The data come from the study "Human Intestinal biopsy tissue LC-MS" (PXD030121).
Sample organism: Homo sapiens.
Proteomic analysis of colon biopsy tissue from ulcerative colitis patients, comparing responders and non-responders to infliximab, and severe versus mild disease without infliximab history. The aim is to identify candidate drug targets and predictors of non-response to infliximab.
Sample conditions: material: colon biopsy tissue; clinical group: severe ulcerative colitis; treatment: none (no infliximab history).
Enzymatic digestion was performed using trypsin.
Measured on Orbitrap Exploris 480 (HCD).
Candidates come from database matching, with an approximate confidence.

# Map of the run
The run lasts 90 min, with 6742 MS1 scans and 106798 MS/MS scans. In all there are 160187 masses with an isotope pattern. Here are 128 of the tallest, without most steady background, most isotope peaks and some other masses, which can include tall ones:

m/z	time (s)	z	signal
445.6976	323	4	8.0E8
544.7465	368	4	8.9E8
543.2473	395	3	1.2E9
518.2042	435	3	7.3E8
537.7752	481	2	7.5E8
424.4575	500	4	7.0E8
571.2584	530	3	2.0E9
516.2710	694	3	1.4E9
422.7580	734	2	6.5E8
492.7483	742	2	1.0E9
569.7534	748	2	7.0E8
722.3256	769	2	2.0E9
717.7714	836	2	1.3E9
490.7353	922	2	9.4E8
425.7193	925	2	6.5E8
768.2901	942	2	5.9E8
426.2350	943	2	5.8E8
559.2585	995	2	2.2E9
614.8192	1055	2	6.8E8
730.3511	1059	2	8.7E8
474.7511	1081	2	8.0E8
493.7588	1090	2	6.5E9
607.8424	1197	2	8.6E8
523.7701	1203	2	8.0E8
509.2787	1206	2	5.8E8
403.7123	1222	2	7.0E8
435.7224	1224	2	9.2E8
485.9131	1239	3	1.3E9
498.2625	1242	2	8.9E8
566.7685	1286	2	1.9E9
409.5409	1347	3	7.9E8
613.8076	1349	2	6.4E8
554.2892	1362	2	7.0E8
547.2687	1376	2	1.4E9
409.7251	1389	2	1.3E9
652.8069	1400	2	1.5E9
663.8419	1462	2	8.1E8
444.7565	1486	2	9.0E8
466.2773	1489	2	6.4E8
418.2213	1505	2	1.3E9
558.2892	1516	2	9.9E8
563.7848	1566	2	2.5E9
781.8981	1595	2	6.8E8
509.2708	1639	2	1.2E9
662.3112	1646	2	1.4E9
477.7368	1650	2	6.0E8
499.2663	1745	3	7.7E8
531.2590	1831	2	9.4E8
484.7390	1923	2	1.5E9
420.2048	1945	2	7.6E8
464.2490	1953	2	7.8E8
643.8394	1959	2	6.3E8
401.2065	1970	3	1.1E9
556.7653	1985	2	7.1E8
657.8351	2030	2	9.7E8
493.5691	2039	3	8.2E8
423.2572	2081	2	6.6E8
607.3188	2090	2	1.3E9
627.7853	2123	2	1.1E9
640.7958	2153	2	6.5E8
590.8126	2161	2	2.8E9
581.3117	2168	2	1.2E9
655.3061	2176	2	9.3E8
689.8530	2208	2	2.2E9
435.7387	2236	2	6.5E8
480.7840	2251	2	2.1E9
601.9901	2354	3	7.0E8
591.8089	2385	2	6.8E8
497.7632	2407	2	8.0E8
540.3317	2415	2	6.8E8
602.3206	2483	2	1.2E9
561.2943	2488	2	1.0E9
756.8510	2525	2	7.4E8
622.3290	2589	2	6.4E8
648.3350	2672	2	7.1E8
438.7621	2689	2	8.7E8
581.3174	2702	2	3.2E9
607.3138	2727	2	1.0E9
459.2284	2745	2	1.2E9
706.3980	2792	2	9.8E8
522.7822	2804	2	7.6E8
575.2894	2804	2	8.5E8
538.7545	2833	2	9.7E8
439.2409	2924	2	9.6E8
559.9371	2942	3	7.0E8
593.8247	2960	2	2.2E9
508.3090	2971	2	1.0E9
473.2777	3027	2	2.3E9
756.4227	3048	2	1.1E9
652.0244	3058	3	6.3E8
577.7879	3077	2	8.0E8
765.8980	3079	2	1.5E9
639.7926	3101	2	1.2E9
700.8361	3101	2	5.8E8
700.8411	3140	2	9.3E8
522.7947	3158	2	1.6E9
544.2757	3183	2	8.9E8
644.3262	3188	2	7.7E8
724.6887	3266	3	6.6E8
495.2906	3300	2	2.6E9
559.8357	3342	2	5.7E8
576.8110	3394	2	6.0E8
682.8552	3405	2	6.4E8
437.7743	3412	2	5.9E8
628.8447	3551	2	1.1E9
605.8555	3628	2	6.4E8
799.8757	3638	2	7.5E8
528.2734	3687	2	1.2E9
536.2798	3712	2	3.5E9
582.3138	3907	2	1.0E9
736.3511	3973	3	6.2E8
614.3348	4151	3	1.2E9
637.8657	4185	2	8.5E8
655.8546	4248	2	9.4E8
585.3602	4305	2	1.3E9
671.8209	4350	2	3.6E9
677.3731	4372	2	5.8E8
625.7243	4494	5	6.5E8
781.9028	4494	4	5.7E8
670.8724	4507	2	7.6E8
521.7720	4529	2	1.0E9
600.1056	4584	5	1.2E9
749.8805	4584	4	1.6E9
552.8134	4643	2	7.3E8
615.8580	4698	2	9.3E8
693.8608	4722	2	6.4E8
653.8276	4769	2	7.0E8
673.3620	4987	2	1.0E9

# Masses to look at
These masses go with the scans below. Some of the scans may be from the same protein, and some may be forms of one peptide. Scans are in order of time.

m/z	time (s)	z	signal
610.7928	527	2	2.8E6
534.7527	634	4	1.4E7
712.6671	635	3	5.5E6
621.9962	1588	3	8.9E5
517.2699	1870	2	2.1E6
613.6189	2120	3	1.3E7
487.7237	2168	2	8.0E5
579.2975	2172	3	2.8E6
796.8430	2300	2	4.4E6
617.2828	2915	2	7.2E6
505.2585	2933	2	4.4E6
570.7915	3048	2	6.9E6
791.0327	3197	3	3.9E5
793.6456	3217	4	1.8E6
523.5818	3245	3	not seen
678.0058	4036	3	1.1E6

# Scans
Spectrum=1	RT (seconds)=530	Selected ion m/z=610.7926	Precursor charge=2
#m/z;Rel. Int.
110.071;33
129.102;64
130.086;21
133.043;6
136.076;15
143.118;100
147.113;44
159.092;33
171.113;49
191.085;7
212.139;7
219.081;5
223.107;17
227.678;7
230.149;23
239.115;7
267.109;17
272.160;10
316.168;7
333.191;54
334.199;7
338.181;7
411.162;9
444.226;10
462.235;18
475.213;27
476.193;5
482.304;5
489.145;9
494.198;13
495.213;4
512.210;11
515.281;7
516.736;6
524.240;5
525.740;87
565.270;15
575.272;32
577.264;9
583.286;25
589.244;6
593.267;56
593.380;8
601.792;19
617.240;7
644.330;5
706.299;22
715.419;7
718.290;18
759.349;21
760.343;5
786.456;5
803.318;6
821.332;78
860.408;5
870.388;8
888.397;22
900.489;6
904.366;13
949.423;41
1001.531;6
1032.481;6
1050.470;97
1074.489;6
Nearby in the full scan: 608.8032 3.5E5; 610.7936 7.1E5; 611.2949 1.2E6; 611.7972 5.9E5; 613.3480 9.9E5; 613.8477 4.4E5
What each peak is:
147.113 → y1 +K
333.191 → y2 +W
462.235 → y3 +E
577.264 → y4 +D
706.299 → y5 +E
821.332 → y6 +D
411.162 → y6(2+)
949.423 → y7 +K
475.213 → y7(2+)
1050.470 → y8 +T
525.740 → y8(2+)
575.272 → y9(2+) +V
171.113 → b2 +AV
272.160 → b3 +T
515.281 → b5 +KD
644.330 → b6 +E
759.349 → b7 +D
888.397 → b8 +E
1074.489 → b9 +W
129.102 → y1-18
130.086 → y1-17
316.168 → y2-17
444.226 → y3-18
803.318 → y6-18
516.736 → y8-18(2+)
870.388 → b8-18
143.118 → a2
601.792 → prec-18(2+)
212.139 → int TK-18
230.149 → int TK
489.145 → int DEDE
159.092 → Imm-W
First choice: AVTKDEDEWK
Probability correct: 99%
Protein: Protein CDV3 homolog (CDV3, Q9UKY7)

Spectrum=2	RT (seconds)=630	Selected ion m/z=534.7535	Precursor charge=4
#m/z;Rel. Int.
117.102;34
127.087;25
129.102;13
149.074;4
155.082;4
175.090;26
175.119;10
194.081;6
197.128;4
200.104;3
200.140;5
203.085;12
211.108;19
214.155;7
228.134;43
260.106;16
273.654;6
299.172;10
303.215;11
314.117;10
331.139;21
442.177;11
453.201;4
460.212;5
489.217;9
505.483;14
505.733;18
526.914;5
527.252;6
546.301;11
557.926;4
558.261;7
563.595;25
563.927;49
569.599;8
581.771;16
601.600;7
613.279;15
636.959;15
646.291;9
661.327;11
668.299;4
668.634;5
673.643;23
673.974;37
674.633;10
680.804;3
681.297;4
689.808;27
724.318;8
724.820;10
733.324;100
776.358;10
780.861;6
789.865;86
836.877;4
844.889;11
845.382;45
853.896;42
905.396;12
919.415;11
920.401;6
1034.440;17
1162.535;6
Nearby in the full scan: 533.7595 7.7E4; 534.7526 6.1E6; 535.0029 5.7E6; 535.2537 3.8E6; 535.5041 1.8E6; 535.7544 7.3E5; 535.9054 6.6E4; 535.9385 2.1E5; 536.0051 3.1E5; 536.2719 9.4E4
What each peak is:
175.119 → y1 +R
303.215 → y2 +K
546.301 → y4 +NE
273.654 → y4(2+)
661.327 → y5 +D
776.358 → y6 +D
905.396 → y7 +E
453.201 → y7(2+)
1034.440 → y8 +E
1162.535 → y9 +K
581.771 → y9(2+)
646.291 → y10(2+) +E
689.808 → y11(2+) +S
460.212 → y11(3+)
733.324 → y12(2+) +S
489.217 → y12(3+)
789.865 → y13(2+) +I
526.914 → y13(3+)
853.896 → y14(2+) +Q
569.599 → y14(3+)
919.415 → y15(2+) +M
613.279 → y15(3+)
636.959 → y16(3+) +A
228.134 → b2 +VQ
299.172 → b3 +A
680.804 → y11-18(2+)
681.297 → y11-17(2+)
724.318 → y12-18(2+)
780.861 → y13-18(2+)
844.889 → y14-18(2+)
845.382 → y14-17(2+)
211.108 → b2-17
200.140 → a2
175.090 → int AM-28
200.104 → int QA
203.085 → int AM
260.106 → int MQ
527.252 → y13(3+) M+1
724.820 → y12-18(2+) M+1
First choice: VQAMQISSEKEEDDNEKR
Probability correct: 99%
Protein: Protein CDV3 homolog (CDV3, Q9UKY7)

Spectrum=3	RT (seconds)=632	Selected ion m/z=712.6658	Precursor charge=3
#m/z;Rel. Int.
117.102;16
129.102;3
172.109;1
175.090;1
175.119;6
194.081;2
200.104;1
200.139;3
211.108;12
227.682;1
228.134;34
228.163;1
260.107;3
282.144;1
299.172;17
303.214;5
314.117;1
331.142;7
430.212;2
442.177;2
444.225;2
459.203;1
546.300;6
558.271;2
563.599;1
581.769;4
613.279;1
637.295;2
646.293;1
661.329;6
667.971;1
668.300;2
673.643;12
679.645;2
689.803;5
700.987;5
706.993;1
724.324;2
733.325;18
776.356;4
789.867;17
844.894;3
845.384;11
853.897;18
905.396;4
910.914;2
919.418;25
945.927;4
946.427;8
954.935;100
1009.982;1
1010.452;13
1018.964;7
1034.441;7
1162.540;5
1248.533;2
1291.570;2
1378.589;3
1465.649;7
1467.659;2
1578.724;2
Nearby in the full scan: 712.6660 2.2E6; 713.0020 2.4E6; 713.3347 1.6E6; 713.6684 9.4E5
The same neutral mass as scan 2, in a different charge state and at about the same time. The peaks in common include that scan's y9(2+), y10(2+), y11(2+), y12(2+), y13(2+), y14(2+), y15(2+) and y15(3+).
What each peak is:
175.119 → y1 +R
303.214 → y2 +K
546.300 → y4 +NE
661.329 → y5 +D
776.356 → y6 +D
905.396 → y7 +E
1034.441 → y8 +E
1162.540 → y9 +K
581.769 → y9(2+)
1291.570 → y10 +E
646.293 → y10(2+)
689.803 → y11(2+) +S
1465.649 → y12 +S
733.325 → y12(2+)
1578.724 → y13 +I
789.867 → y13(2+)
853.897 → y14(2+) +Q
919.418 → y15(2+) +M
613.279 → y15(3+)
954.935 → y16(2+) +A
1018.964 → y17(2+) +Q
679.645 → y17(3+)
228.134 → b2 +VQ
299.172 → b3 +A
430.212 → b4 +M
558.271 → b5 +Q
724.324 → y12-18(2+)
844.894 → y14-18(2+)
845.384 → y14-17(2+)
945.927 → y16-18(2+)
946.427 → y16-17(2+)
1010.452 → y17-17(2+)
211.108 → b2-17
282.144 → b3-17
200.139 → a2
706.993 → prec-17(3+)
172.109 → int QA-28
200.104 → int QA
260.107 → int MQ
331.142 → int QAM
444.225 → int AMQI
459.203 → int QAMQ
First choice: VQAMQISSEKEEDDNEKR
Probability correct: 99%
Protein: Protein CDV3 homolog (CDV3, Q9UKY7)

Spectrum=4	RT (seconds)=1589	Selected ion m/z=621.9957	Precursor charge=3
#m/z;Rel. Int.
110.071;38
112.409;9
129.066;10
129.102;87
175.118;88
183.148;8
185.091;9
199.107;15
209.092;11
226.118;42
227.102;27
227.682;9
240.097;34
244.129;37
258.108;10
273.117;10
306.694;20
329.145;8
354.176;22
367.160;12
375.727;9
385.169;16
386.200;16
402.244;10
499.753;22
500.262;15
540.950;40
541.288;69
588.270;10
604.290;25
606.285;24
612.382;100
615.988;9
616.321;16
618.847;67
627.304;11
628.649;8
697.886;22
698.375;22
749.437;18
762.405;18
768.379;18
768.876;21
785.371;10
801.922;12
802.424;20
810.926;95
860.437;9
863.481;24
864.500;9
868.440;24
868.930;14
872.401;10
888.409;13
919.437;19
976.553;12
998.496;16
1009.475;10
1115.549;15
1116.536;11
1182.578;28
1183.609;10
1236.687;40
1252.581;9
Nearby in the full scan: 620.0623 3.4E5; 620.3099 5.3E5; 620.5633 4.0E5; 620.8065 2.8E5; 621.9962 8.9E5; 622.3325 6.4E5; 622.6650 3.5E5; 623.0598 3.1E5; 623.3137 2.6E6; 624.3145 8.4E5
What each peak is:
175.118 → y1 +R
402.244 → y4 +GVA
612.382 → y6 +PI
306.694 → y6(2+)
749.437 → y7 +H
863.481 → y8 +N
1236.687 → y11 +PYI
618.847 → y11(2+)
697.886 → y13(2+) +GT
762.405 → y14(2+) +E
810.926 → y15(2+) +P
540.950 → y15(3+)
868.440 → y16(2+) +D
244.129 → b2 +KD
888.409 → b8
1252.581 → b11 +INH
801.922 → y15-18(2+)
226.118 → b2-18
227.102 → b2-17
615.988 → prec-18(3+)
616.321 → prec-17(3+)
199.107 → int TP
385.169 → int PEGT
110.071 → Imm-H
541.288 → y15(3+) M+1
802.424 → y15-18(2+) M+1
First choice: KDPEGTPYINHPIGVAR
Probability correct: 99%
Protein: Guanosine-3',5'-bis(diphosphate) 3'-pyrophosphohydrolase MESH1 (HDDC3, Q8N4P3)

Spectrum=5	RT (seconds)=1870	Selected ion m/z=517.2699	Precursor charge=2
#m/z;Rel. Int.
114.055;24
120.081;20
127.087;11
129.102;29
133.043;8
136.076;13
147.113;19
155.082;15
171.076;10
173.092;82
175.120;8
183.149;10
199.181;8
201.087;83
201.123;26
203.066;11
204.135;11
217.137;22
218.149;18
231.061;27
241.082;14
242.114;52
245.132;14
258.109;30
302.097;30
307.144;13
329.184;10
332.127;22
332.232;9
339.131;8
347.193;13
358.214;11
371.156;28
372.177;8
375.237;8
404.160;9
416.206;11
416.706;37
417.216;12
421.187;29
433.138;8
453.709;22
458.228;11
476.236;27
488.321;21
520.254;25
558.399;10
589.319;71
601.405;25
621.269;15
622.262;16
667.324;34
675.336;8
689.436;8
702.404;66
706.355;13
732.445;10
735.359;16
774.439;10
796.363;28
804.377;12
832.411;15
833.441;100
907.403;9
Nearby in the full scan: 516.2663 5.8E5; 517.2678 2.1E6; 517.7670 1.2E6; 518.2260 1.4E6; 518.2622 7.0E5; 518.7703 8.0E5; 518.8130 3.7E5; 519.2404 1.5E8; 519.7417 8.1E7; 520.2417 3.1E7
What each peak is:
147.113 → y1 +K
218.149 → y2 +A
347.193 → y3 +E
476.236 → y4 +E
589.319 → y5 +L
702.404 → y6 +L
833.441 → y7 +M
201.087 → b2 +AE
332.127 → b3 +M
129.102 → y1-18
201.123 → y2-17
329.184 → y3-18
458.228 → y4-18
173.092 → a2
358.214 → int MLL
372.177 → int LEE
First choice: AEMLLEEAK
Probability correct: 90%
Protein: Laminin subunit beta-1 (LAMB1, P07942)

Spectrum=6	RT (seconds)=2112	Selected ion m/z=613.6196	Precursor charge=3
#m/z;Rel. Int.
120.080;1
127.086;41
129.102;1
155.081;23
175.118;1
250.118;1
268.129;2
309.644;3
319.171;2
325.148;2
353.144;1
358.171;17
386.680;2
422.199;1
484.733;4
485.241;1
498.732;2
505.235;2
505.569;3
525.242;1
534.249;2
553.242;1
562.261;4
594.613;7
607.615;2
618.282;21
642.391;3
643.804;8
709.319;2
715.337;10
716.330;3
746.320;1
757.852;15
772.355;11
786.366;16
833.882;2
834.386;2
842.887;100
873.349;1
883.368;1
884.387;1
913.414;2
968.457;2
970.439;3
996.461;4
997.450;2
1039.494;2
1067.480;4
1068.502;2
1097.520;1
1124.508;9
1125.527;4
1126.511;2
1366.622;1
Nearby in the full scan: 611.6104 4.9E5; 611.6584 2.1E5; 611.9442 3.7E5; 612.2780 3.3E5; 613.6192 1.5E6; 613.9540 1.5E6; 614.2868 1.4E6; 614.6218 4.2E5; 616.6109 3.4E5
What each peak is:
175.118 → y1 +R
1067.480 → y8
534.249 → y8(2+)
1124.508 → y9 +G
485.241 → b4
715.337 → b6 +ET
358.171 → b6(2+)
772.355 → b7 +G
386.680 → b7(2+)
716.330 → y6-18
525.242 → y8-18(2+)
129.102 → a1
607.615 → prec-18(3+)
120.080 → Imm-F
First choice: [+43.0058]-LRDGETGWFPEDFAR
Probability correct: 35%
Competing matches: another sequence or form (confidence 65%)
Protein: Rho guanine nucleotide exchange factor 16 (ARHGEF16, Q5VV41), if the peptide is right

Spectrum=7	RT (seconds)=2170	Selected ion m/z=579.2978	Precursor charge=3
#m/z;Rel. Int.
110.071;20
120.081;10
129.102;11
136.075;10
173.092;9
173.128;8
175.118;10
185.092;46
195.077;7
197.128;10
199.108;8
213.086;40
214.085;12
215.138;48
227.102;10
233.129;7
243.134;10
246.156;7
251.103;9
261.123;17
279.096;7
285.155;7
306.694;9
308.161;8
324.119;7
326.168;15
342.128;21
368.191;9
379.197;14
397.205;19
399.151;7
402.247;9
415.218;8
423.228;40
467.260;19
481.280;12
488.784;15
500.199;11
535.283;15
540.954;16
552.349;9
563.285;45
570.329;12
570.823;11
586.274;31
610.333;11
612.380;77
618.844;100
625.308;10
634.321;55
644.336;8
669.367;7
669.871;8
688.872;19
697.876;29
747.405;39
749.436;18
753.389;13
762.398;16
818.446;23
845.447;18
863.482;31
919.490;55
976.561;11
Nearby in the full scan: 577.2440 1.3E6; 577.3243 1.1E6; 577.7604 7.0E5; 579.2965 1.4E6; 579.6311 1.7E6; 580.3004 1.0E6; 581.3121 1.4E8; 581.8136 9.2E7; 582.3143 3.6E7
Compared with scan 4, the neutral mass is about 128.09 Da lighter. The peaks in common include scan 4's y6, y6(2+), y7, y8, y11(2+), y13(2+), y14(2+) and y15(3+).
What each peak is:
175.118 → y1 +R
246.156 → y2 +A
402.247 → y4 +GV
612.380 → y6 +PI
306.694 → y6(2+)
749.436 → y7 +H
863.482 → y8 +N
976.561 → y9 +I
488.784 → y9(2+)
618.844 → y11(2+) +PY
669.367 → y12(2+) +T
697.876 → y13(2+) +G
762.398 → y14(2+) +E
540.954 → y15(3+) +P
213.086 → b2 +DP
342.128 → b3 +E
399.151 → b4 +G
500.199 → b5 +T
610.333 → y11-17(2+)
688.872 → y13-18(2+)
753.389 → y14-18(2+)
195.077 → b2-18
324.119 → b3-18
185.092 → a2
199.108 → int TP
227.102 → int PE
233.129 → int PY-28
261.123 → int PY
625.308 → int PYINH
110.071 → Imm-H
136.075 → Imm-Y
669.871 → y12(2+) M+1
First choice: DPEGTPYINHPIGVAR
Probability correct: 99%
Protein: Guanosine-3',5'-bis(diphosphate) 3'-pyrophosphohydrolase MESH1 (HDDC3, Q8N4P3)

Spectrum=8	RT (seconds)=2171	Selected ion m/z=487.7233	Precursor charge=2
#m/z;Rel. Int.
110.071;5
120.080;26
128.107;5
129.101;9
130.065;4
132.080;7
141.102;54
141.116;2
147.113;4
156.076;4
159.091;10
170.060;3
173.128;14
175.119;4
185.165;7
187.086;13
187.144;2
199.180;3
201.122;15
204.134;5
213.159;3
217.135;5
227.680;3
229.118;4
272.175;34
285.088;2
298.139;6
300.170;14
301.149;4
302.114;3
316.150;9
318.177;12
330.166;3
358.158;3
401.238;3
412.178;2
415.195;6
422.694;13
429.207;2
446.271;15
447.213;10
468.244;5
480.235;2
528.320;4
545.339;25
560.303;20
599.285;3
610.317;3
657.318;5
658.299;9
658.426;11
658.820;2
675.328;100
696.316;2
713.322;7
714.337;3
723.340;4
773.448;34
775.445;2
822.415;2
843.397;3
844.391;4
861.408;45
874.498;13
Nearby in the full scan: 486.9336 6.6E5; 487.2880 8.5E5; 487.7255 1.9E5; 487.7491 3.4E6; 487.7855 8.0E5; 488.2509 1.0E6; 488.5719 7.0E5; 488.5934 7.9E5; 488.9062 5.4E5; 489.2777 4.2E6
What each peak is:
147.113 → y1 +K
468.244 → y4 +SSF
599.285 → y5 +M
713.322 → y6 +N
129.101 → y1-18
696.316 → y6-17
120.080 → Imm-F
First choice: GGFNMSSFK
Probability correct: 90%
Protein: Galectin-2 (LGALS2, P05162)
Looks chimeric with: LWDLENGK, 2+, precursor 487.75. Ions: y2 204.134, b2 300.170, y3 318.177, b3 415.195, y5 560.303, y6 675.328, y7 861.408

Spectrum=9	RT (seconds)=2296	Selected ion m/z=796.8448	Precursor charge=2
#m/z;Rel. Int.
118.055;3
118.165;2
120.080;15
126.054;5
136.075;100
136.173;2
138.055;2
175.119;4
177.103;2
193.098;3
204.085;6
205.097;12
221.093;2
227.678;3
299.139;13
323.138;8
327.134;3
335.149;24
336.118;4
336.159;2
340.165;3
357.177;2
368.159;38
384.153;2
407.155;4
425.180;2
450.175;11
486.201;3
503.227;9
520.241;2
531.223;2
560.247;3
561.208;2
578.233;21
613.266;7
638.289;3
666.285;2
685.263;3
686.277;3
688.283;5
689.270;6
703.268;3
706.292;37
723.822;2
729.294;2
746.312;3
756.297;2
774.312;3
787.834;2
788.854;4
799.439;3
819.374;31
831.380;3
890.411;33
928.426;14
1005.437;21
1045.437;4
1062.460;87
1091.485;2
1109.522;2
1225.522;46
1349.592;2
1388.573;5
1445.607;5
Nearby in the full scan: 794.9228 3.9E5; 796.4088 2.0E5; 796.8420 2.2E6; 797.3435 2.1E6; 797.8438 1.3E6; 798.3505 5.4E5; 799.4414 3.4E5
What each peak is:
175.119 → y1 +R
335.149 → y2 +C[+57.0215]
450.175 → y3 +D
578.233 → y4 +Q
706.292 → y5 +Q
819.374 → y6 +L
890.411 → y7 +A
1005.437 → y8 +D
503.227 → y8(2+)
1062.460 → y9 +G
1225.522 → y10 +Y
613.266 → y10(2+)
1388.573 → y11 +Y
1445.607 → y12 +G
205.097 → b2 +FG
368.159 → b3 +Y
531.223 → b4 +Y
703.268 → b6 +GD
774.312 → b7 +A
561.208 → y4-17
688.283 → y5-18
689.270 → y5-17
1045.437 → y9-17
686.277 → y11-17(2+)
685.263 → b6-18
756.297 → b7-18
177.103 → a2
340.165 → a3
746.312 → a7
787.834 → prec-18(2+)
193.098 → int GY-28
221.093 → int GY
299.139 → int YY-28
327.134 → int YY
336.118 → int YGD
357.177 → int GDAL
384.153 → int GYY
407.155 → int YGDA
120.080 → Imm-F
136.075 → Imm-Y
First choice: FGYYGDALQQDC[+57.0215]R
Probability correct: 99%
Protein: Laminin subunit beta-1 (LAMB1, P07942)

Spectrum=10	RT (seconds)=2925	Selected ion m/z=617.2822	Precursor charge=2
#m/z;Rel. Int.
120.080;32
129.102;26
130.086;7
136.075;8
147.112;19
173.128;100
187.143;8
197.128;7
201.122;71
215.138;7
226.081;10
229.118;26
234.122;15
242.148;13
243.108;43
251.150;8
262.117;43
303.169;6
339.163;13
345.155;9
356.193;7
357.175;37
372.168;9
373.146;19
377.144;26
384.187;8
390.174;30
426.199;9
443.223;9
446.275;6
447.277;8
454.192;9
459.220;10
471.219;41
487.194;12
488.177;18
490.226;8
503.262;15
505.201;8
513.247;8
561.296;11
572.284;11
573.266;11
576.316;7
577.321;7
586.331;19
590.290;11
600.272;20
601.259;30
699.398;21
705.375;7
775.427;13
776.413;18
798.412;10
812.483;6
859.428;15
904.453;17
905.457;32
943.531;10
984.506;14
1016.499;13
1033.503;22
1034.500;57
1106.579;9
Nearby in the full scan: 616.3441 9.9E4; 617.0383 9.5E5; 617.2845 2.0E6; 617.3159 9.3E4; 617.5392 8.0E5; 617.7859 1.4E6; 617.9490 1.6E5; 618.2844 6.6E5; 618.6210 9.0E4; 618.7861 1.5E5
What each peak is:
147.112 → y1 +K
586.331 → y5
859.428 → y8 +SAD
129.102 → y1-18
130.086 → y1-17
First choice: TDSASADPDNLK
Probability correct: 90%
Protein: Serine/threonine-protein kinase SMG1 (SMG1, Q96Q15)

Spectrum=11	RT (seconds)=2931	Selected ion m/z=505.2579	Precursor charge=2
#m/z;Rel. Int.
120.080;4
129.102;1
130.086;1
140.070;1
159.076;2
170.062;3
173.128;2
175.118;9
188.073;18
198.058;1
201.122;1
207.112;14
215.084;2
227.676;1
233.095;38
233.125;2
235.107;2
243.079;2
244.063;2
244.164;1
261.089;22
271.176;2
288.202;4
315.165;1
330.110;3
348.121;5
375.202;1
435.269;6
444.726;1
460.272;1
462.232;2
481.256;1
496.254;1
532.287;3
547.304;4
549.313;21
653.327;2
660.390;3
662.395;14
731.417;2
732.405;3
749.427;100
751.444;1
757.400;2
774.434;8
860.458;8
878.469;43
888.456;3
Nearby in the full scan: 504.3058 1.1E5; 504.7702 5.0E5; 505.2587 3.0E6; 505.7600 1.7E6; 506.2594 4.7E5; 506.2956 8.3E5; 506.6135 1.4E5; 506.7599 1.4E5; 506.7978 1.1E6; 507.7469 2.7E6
What each peak is:
175.118 → y1 +R
288.202 → y2 +I
435.269 → y3 +F
549.313 → y4 +N
662.395 → y5 +L
749.427 → y6 +S
878.469 → y7 +E
261.089 → b2 +ME
348.121 → b3 +S
271.176 → y2-17
532.287 → y4-17
731.417 → y6-18
732.405 → y6-17
860.458 → y7-18
243.079 → b2-18
330.110 → b3-18
233.095 → a2
496.254 → prec-18(2+)
173.128 → int SL-28
201.122 → int SL
315.165 → int SLN
375.202 → int LNF
120.080 → Imm-F
First choice: MESLNFIR
Probability correct: 99%
Protein: B-lymphocyte antigen CD20 (MS4A1, P11836)
Looks chimeric with: SFNLSALEK, 2+, precursor 504.77. Ions: b2 235.107, y4 460.272, b4 462.232, y5 547.304, y6 660.390, y7 774.434

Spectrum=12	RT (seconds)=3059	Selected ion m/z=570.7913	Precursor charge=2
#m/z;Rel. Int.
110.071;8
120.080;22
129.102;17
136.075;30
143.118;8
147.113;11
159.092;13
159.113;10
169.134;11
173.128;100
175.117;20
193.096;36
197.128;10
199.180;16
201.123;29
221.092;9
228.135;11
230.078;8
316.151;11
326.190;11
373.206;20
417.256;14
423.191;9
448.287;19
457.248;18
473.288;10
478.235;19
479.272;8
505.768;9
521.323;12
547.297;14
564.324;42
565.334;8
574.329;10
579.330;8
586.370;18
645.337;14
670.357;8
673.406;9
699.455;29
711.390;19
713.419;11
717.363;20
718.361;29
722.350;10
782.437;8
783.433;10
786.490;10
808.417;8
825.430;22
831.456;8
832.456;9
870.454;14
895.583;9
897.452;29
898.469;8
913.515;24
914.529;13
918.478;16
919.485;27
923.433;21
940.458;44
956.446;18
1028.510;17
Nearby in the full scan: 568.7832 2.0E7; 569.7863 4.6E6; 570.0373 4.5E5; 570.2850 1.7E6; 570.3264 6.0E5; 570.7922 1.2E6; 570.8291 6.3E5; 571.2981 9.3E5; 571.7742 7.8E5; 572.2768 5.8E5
What each peak is:
175.117 → y1 +R
417.256 → y3 +AK[+43.0058]
564.324 → y4 +F
711.390 → y5 +F
825.430 → y6 +N
940.458 → y7 +D
201.123 → b2 +SL
316.151 → b3 +D
547.297 → y4-17
923.433 → y7-17
173.128 → a2
120.080 → Imm-F
First choice: SLDNFFAK[+43.0058]R
Probability correct: 90%
Protein: Protein CDV3 homolog (CDV3, Q9UKY7)

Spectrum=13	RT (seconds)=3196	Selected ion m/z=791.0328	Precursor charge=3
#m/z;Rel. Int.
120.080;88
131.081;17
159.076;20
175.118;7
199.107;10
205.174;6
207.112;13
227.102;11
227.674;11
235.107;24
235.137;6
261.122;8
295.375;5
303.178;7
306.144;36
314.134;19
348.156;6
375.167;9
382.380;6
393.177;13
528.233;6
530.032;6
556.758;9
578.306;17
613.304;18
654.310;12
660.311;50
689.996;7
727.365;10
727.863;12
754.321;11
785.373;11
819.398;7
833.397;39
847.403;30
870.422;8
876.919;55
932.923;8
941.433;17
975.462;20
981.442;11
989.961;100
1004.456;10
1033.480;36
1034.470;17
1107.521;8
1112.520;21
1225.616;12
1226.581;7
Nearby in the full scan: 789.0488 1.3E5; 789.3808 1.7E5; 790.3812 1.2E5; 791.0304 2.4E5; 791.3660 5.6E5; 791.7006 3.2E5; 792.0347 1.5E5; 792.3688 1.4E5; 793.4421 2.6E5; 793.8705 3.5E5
What each peak is:
175.118 → y1 +R
303.178 → y3 +GA
578.306 → y5 +FQ
847.403 → y8 +GPD
975.462 → y9 +Q
1112.520 → y10 +H
556.758 → y10(2+)
1225.616 → y11 +L
613.304 → y11(2+)
727.365 → y13(2+) +LD
833.397 → y15(2+) +PD
876.919 → y16(2+) +S
941.433 → y17(2+) +E
989.961 → y18(2+) +P
1033.480 → y19(2+) +S
159.076 → b2 +SA
306.144 → b3 +F
393.177 → b4 +S
932.923 → y17-17(2+)
981.442 → y18-17(2+)
375.167 → b4-18
131.081 → a2
785.373 → prec-17(3+)
199.107 → int PE-28
207.112 → int FS-28
227.102 → int PE
235.107 → int FS
314.134 → int SPE
120.080 → Imm-F
727.863 → y13(2+) M+1
First choice: SAFSPESPDLDLHQGPDFQGAR
Probability correct: 99%
Protein: Protein-glucosylgalactosylhydroxylysine glucosidase (PGGHG, Q32M88)

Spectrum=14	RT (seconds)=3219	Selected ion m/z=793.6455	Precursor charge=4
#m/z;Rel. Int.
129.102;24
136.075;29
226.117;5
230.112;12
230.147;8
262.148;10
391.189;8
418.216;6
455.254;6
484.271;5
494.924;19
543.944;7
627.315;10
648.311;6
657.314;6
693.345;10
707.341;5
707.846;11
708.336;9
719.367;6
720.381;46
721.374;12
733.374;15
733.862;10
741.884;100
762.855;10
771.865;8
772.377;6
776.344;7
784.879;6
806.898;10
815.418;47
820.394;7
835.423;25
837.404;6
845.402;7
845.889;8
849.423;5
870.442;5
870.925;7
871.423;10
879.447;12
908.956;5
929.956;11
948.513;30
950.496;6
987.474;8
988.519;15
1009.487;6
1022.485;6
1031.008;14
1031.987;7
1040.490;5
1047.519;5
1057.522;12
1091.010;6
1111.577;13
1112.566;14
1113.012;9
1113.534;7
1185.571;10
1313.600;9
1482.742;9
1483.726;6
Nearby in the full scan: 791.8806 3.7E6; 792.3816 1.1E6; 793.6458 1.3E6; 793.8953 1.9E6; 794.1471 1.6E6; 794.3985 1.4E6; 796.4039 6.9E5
What each peak is:
262.148 → y2 +SR
391.189 → y3 +E
627.315 → y5 +HV
1057.522 → y9
1185.571 → y10 +Q
693.345 → y12(2+) +SL
1482.742 → y13 +P
741.884 → y13(2+)
494.924 → y13(3+)
815.418 → y14(2+) +F
543.944 → y14(3+)
879.447 → y15(2+) +Q
929.956 → y16(2+) +T
987.474 → y17(2+) +D
1031.008 → y18(2+) +S
230.147 → b2 +KT
455.254 → b4 +PQ
835.423 → b8
418.216 → b8(2+)
948.513 → b9 +I
1111.577 → b10 +Y
1313.600 → b12 +SD
657.314 → b12(2+)
707.846 → b13(2+) +T
771.865 → b14(2+) +Q
845.402 → b15(2+) +F
1040.490 → y9-17
733.374 → y13-17(2+)
806.898 → y14-17(2+)
870.442 → y15-18(2+)
870.925 → y15-17(2+)
1022.485 → y18-17(2+)
648.311 → b12-18(2+)
762.855 → b14-18(2+)
226.117 → int PQ
230.112 → int TQ
136.075 → Imm-Y
871.423 → y15-17(2+) M+1
First choice: KTPQGPPEIYSDTQFPSLQSTAK[+43.0058]HVESR
Probability correct: 80%
Competing matches: another sequence or form (confidence 20%)
Protein: Protein CDV3 homolog (CDV3, Q9UKY7), if the peptide is right

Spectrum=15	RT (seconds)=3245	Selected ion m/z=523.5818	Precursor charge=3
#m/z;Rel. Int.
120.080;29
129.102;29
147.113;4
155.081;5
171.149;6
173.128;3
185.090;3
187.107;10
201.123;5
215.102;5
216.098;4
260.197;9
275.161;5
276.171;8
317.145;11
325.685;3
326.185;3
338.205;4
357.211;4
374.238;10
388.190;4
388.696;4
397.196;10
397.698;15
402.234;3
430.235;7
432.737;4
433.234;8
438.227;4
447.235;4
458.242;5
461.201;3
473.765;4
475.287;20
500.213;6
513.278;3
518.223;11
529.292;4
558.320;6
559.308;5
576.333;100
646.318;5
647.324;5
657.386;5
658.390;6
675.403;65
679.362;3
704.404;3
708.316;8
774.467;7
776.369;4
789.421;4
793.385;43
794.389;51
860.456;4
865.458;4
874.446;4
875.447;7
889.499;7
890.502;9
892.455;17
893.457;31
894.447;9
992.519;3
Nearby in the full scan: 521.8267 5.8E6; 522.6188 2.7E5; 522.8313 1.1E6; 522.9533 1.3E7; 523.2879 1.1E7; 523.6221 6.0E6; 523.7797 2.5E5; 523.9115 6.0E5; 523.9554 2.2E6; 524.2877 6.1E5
What each peak is:
147.113 → y1 +K
260.197 → y2 +I
675.403 → y6
338.205 → y6(2+)
402.234 → y7(2+) +Q
129.102 → y1-18
657.386 → y6-18
120.080 → Imm-F
First choice: EC[+57.0215]GNAFSQSSQLIK
Probability correct: 90%
Protein: Zinc finger protein 566 (ZNF566, Q969W8)
Looks chimeric with: FKGPFTDVVTTNLK, 3+, precursor 522.95. Ions: b2 276.171, y3 374.238, y4 475.287, y5 576.333, y7 774.467, b7 793.385, y8 889.499, b8 892.455

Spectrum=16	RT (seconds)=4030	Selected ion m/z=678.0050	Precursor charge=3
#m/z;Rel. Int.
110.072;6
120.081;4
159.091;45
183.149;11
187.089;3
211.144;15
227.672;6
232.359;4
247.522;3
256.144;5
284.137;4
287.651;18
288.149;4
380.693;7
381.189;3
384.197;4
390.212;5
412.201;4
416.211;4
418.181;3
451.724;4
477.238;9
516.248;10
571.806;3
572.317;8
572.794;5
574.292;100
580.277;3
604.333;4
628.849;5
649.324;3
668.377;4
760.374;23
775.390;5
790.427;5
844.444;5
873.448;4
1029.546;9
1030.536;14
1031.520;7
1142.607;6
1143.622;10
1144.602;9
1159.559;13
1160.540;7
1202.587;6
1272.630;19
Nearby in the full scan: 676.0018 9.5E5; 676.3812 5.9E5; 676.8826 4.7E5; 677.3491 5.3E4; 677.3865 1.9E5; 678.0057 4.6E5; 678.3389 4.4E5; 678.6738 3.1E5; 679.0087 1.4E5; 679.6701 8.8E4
What each peak is:
390.212 → y3 +QSR
477.238 → y4 +S
574.292 → y5 +P
287.651 → y5(2+)
760.374 → y6 +W
380.693 → y6(2+)
873.448 → y7 +L
1202.587 → y10 +EAE
775.390 → y13(2+) +PHL
412.201 → b4
580.277 → b6 +AP
1159.559 → b11
1272.630 → b12 +L
649.324 → y11-18(2+)
256.144 → int PW-28
284.137 → int PW
110.072 → Imm-H
159.091 → Imm-W
First choice: AGPWAPHLEAELWPSQSR
Probability correct: 99%
Protein: Protein-glucosylgalactosylhydroxylysine glucosidase (PGGHG, Q32M88)

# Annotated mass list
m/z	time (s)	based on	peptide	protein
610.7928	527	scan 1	AVTKDEDEWK	CDV3
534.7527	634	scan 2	VQAMQISSEKEEDDNEKR	CDV3
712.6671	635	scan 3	VQAMQISSEKEEDDNEKR	CDV3
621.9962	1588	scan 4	KDPEGTPYINHPIGVAR	HDDC3
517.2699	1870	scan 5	AEMLLEEAK	LAMB1
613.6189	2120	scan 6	[+43.0058]-LRDGETGWFPEDFAR (only a guess)	ARHGEF16, if the peptide is right
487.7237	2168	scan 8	GGFNMSSFK	LGALS2
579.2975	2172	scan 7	DPEGTPYINHPIGVAR	HDDC3
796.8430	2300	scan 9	FGYYGDALQQDC[+57.0215]R	LAMB1
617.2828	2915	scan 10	TDSASADPDNLK	SMG1
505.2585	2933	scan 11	MESLNFIR	MS4A1
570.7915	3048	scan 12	SLDNFFAK[+43.0058]R	CDV3
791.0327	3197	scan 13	SAFSPESPDLDLHQGPDFQGAR	PGGHG
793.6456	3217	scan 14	KTPQGPPEIYSDTQFPSLQSTAK[+43.0058]HVESR (uncertain)	CDV3, if the peptide is right
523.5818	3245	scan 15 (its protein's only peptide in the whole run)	EC[+57.0215]GNAFSQSSQLIK	ZNF566 (rests on one peptide)
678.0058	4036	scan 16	AGPWAPHLEAELWPSQSR	PGGHG

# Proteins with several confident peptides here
- Scans 1, 2, 3 and 12: 3 peptides of Protein CDV3 homolog (CDV3, Q9UKY7). These scans cover residues 8-16, 77-86 and 100-117 of its 258 residues. Scan 14 may belong here too.
- Scans 4 and 7: 2 peptides of Guanosine-3',5'-bis(diphosphate) 3'-pyrophosphohydrolase MESH1 (HDDC3, Q8N4P3). These scans cover residues 25-41 of its 179 residues.
- Scans 5 and 9: 2 peptides of Laminin subunit beta-1 (LAMB1, P07942). These scans cover residues 1014-1026 and 1571-1579 of its 1786 residues.
- Scans 13 and 16: 2 peptides of Protein-glucosylgalactosylhydroxylysine glucosidase (PGGHG, Q32M88). These scans cover residues 136-157 and 651-668 of its 737 residues.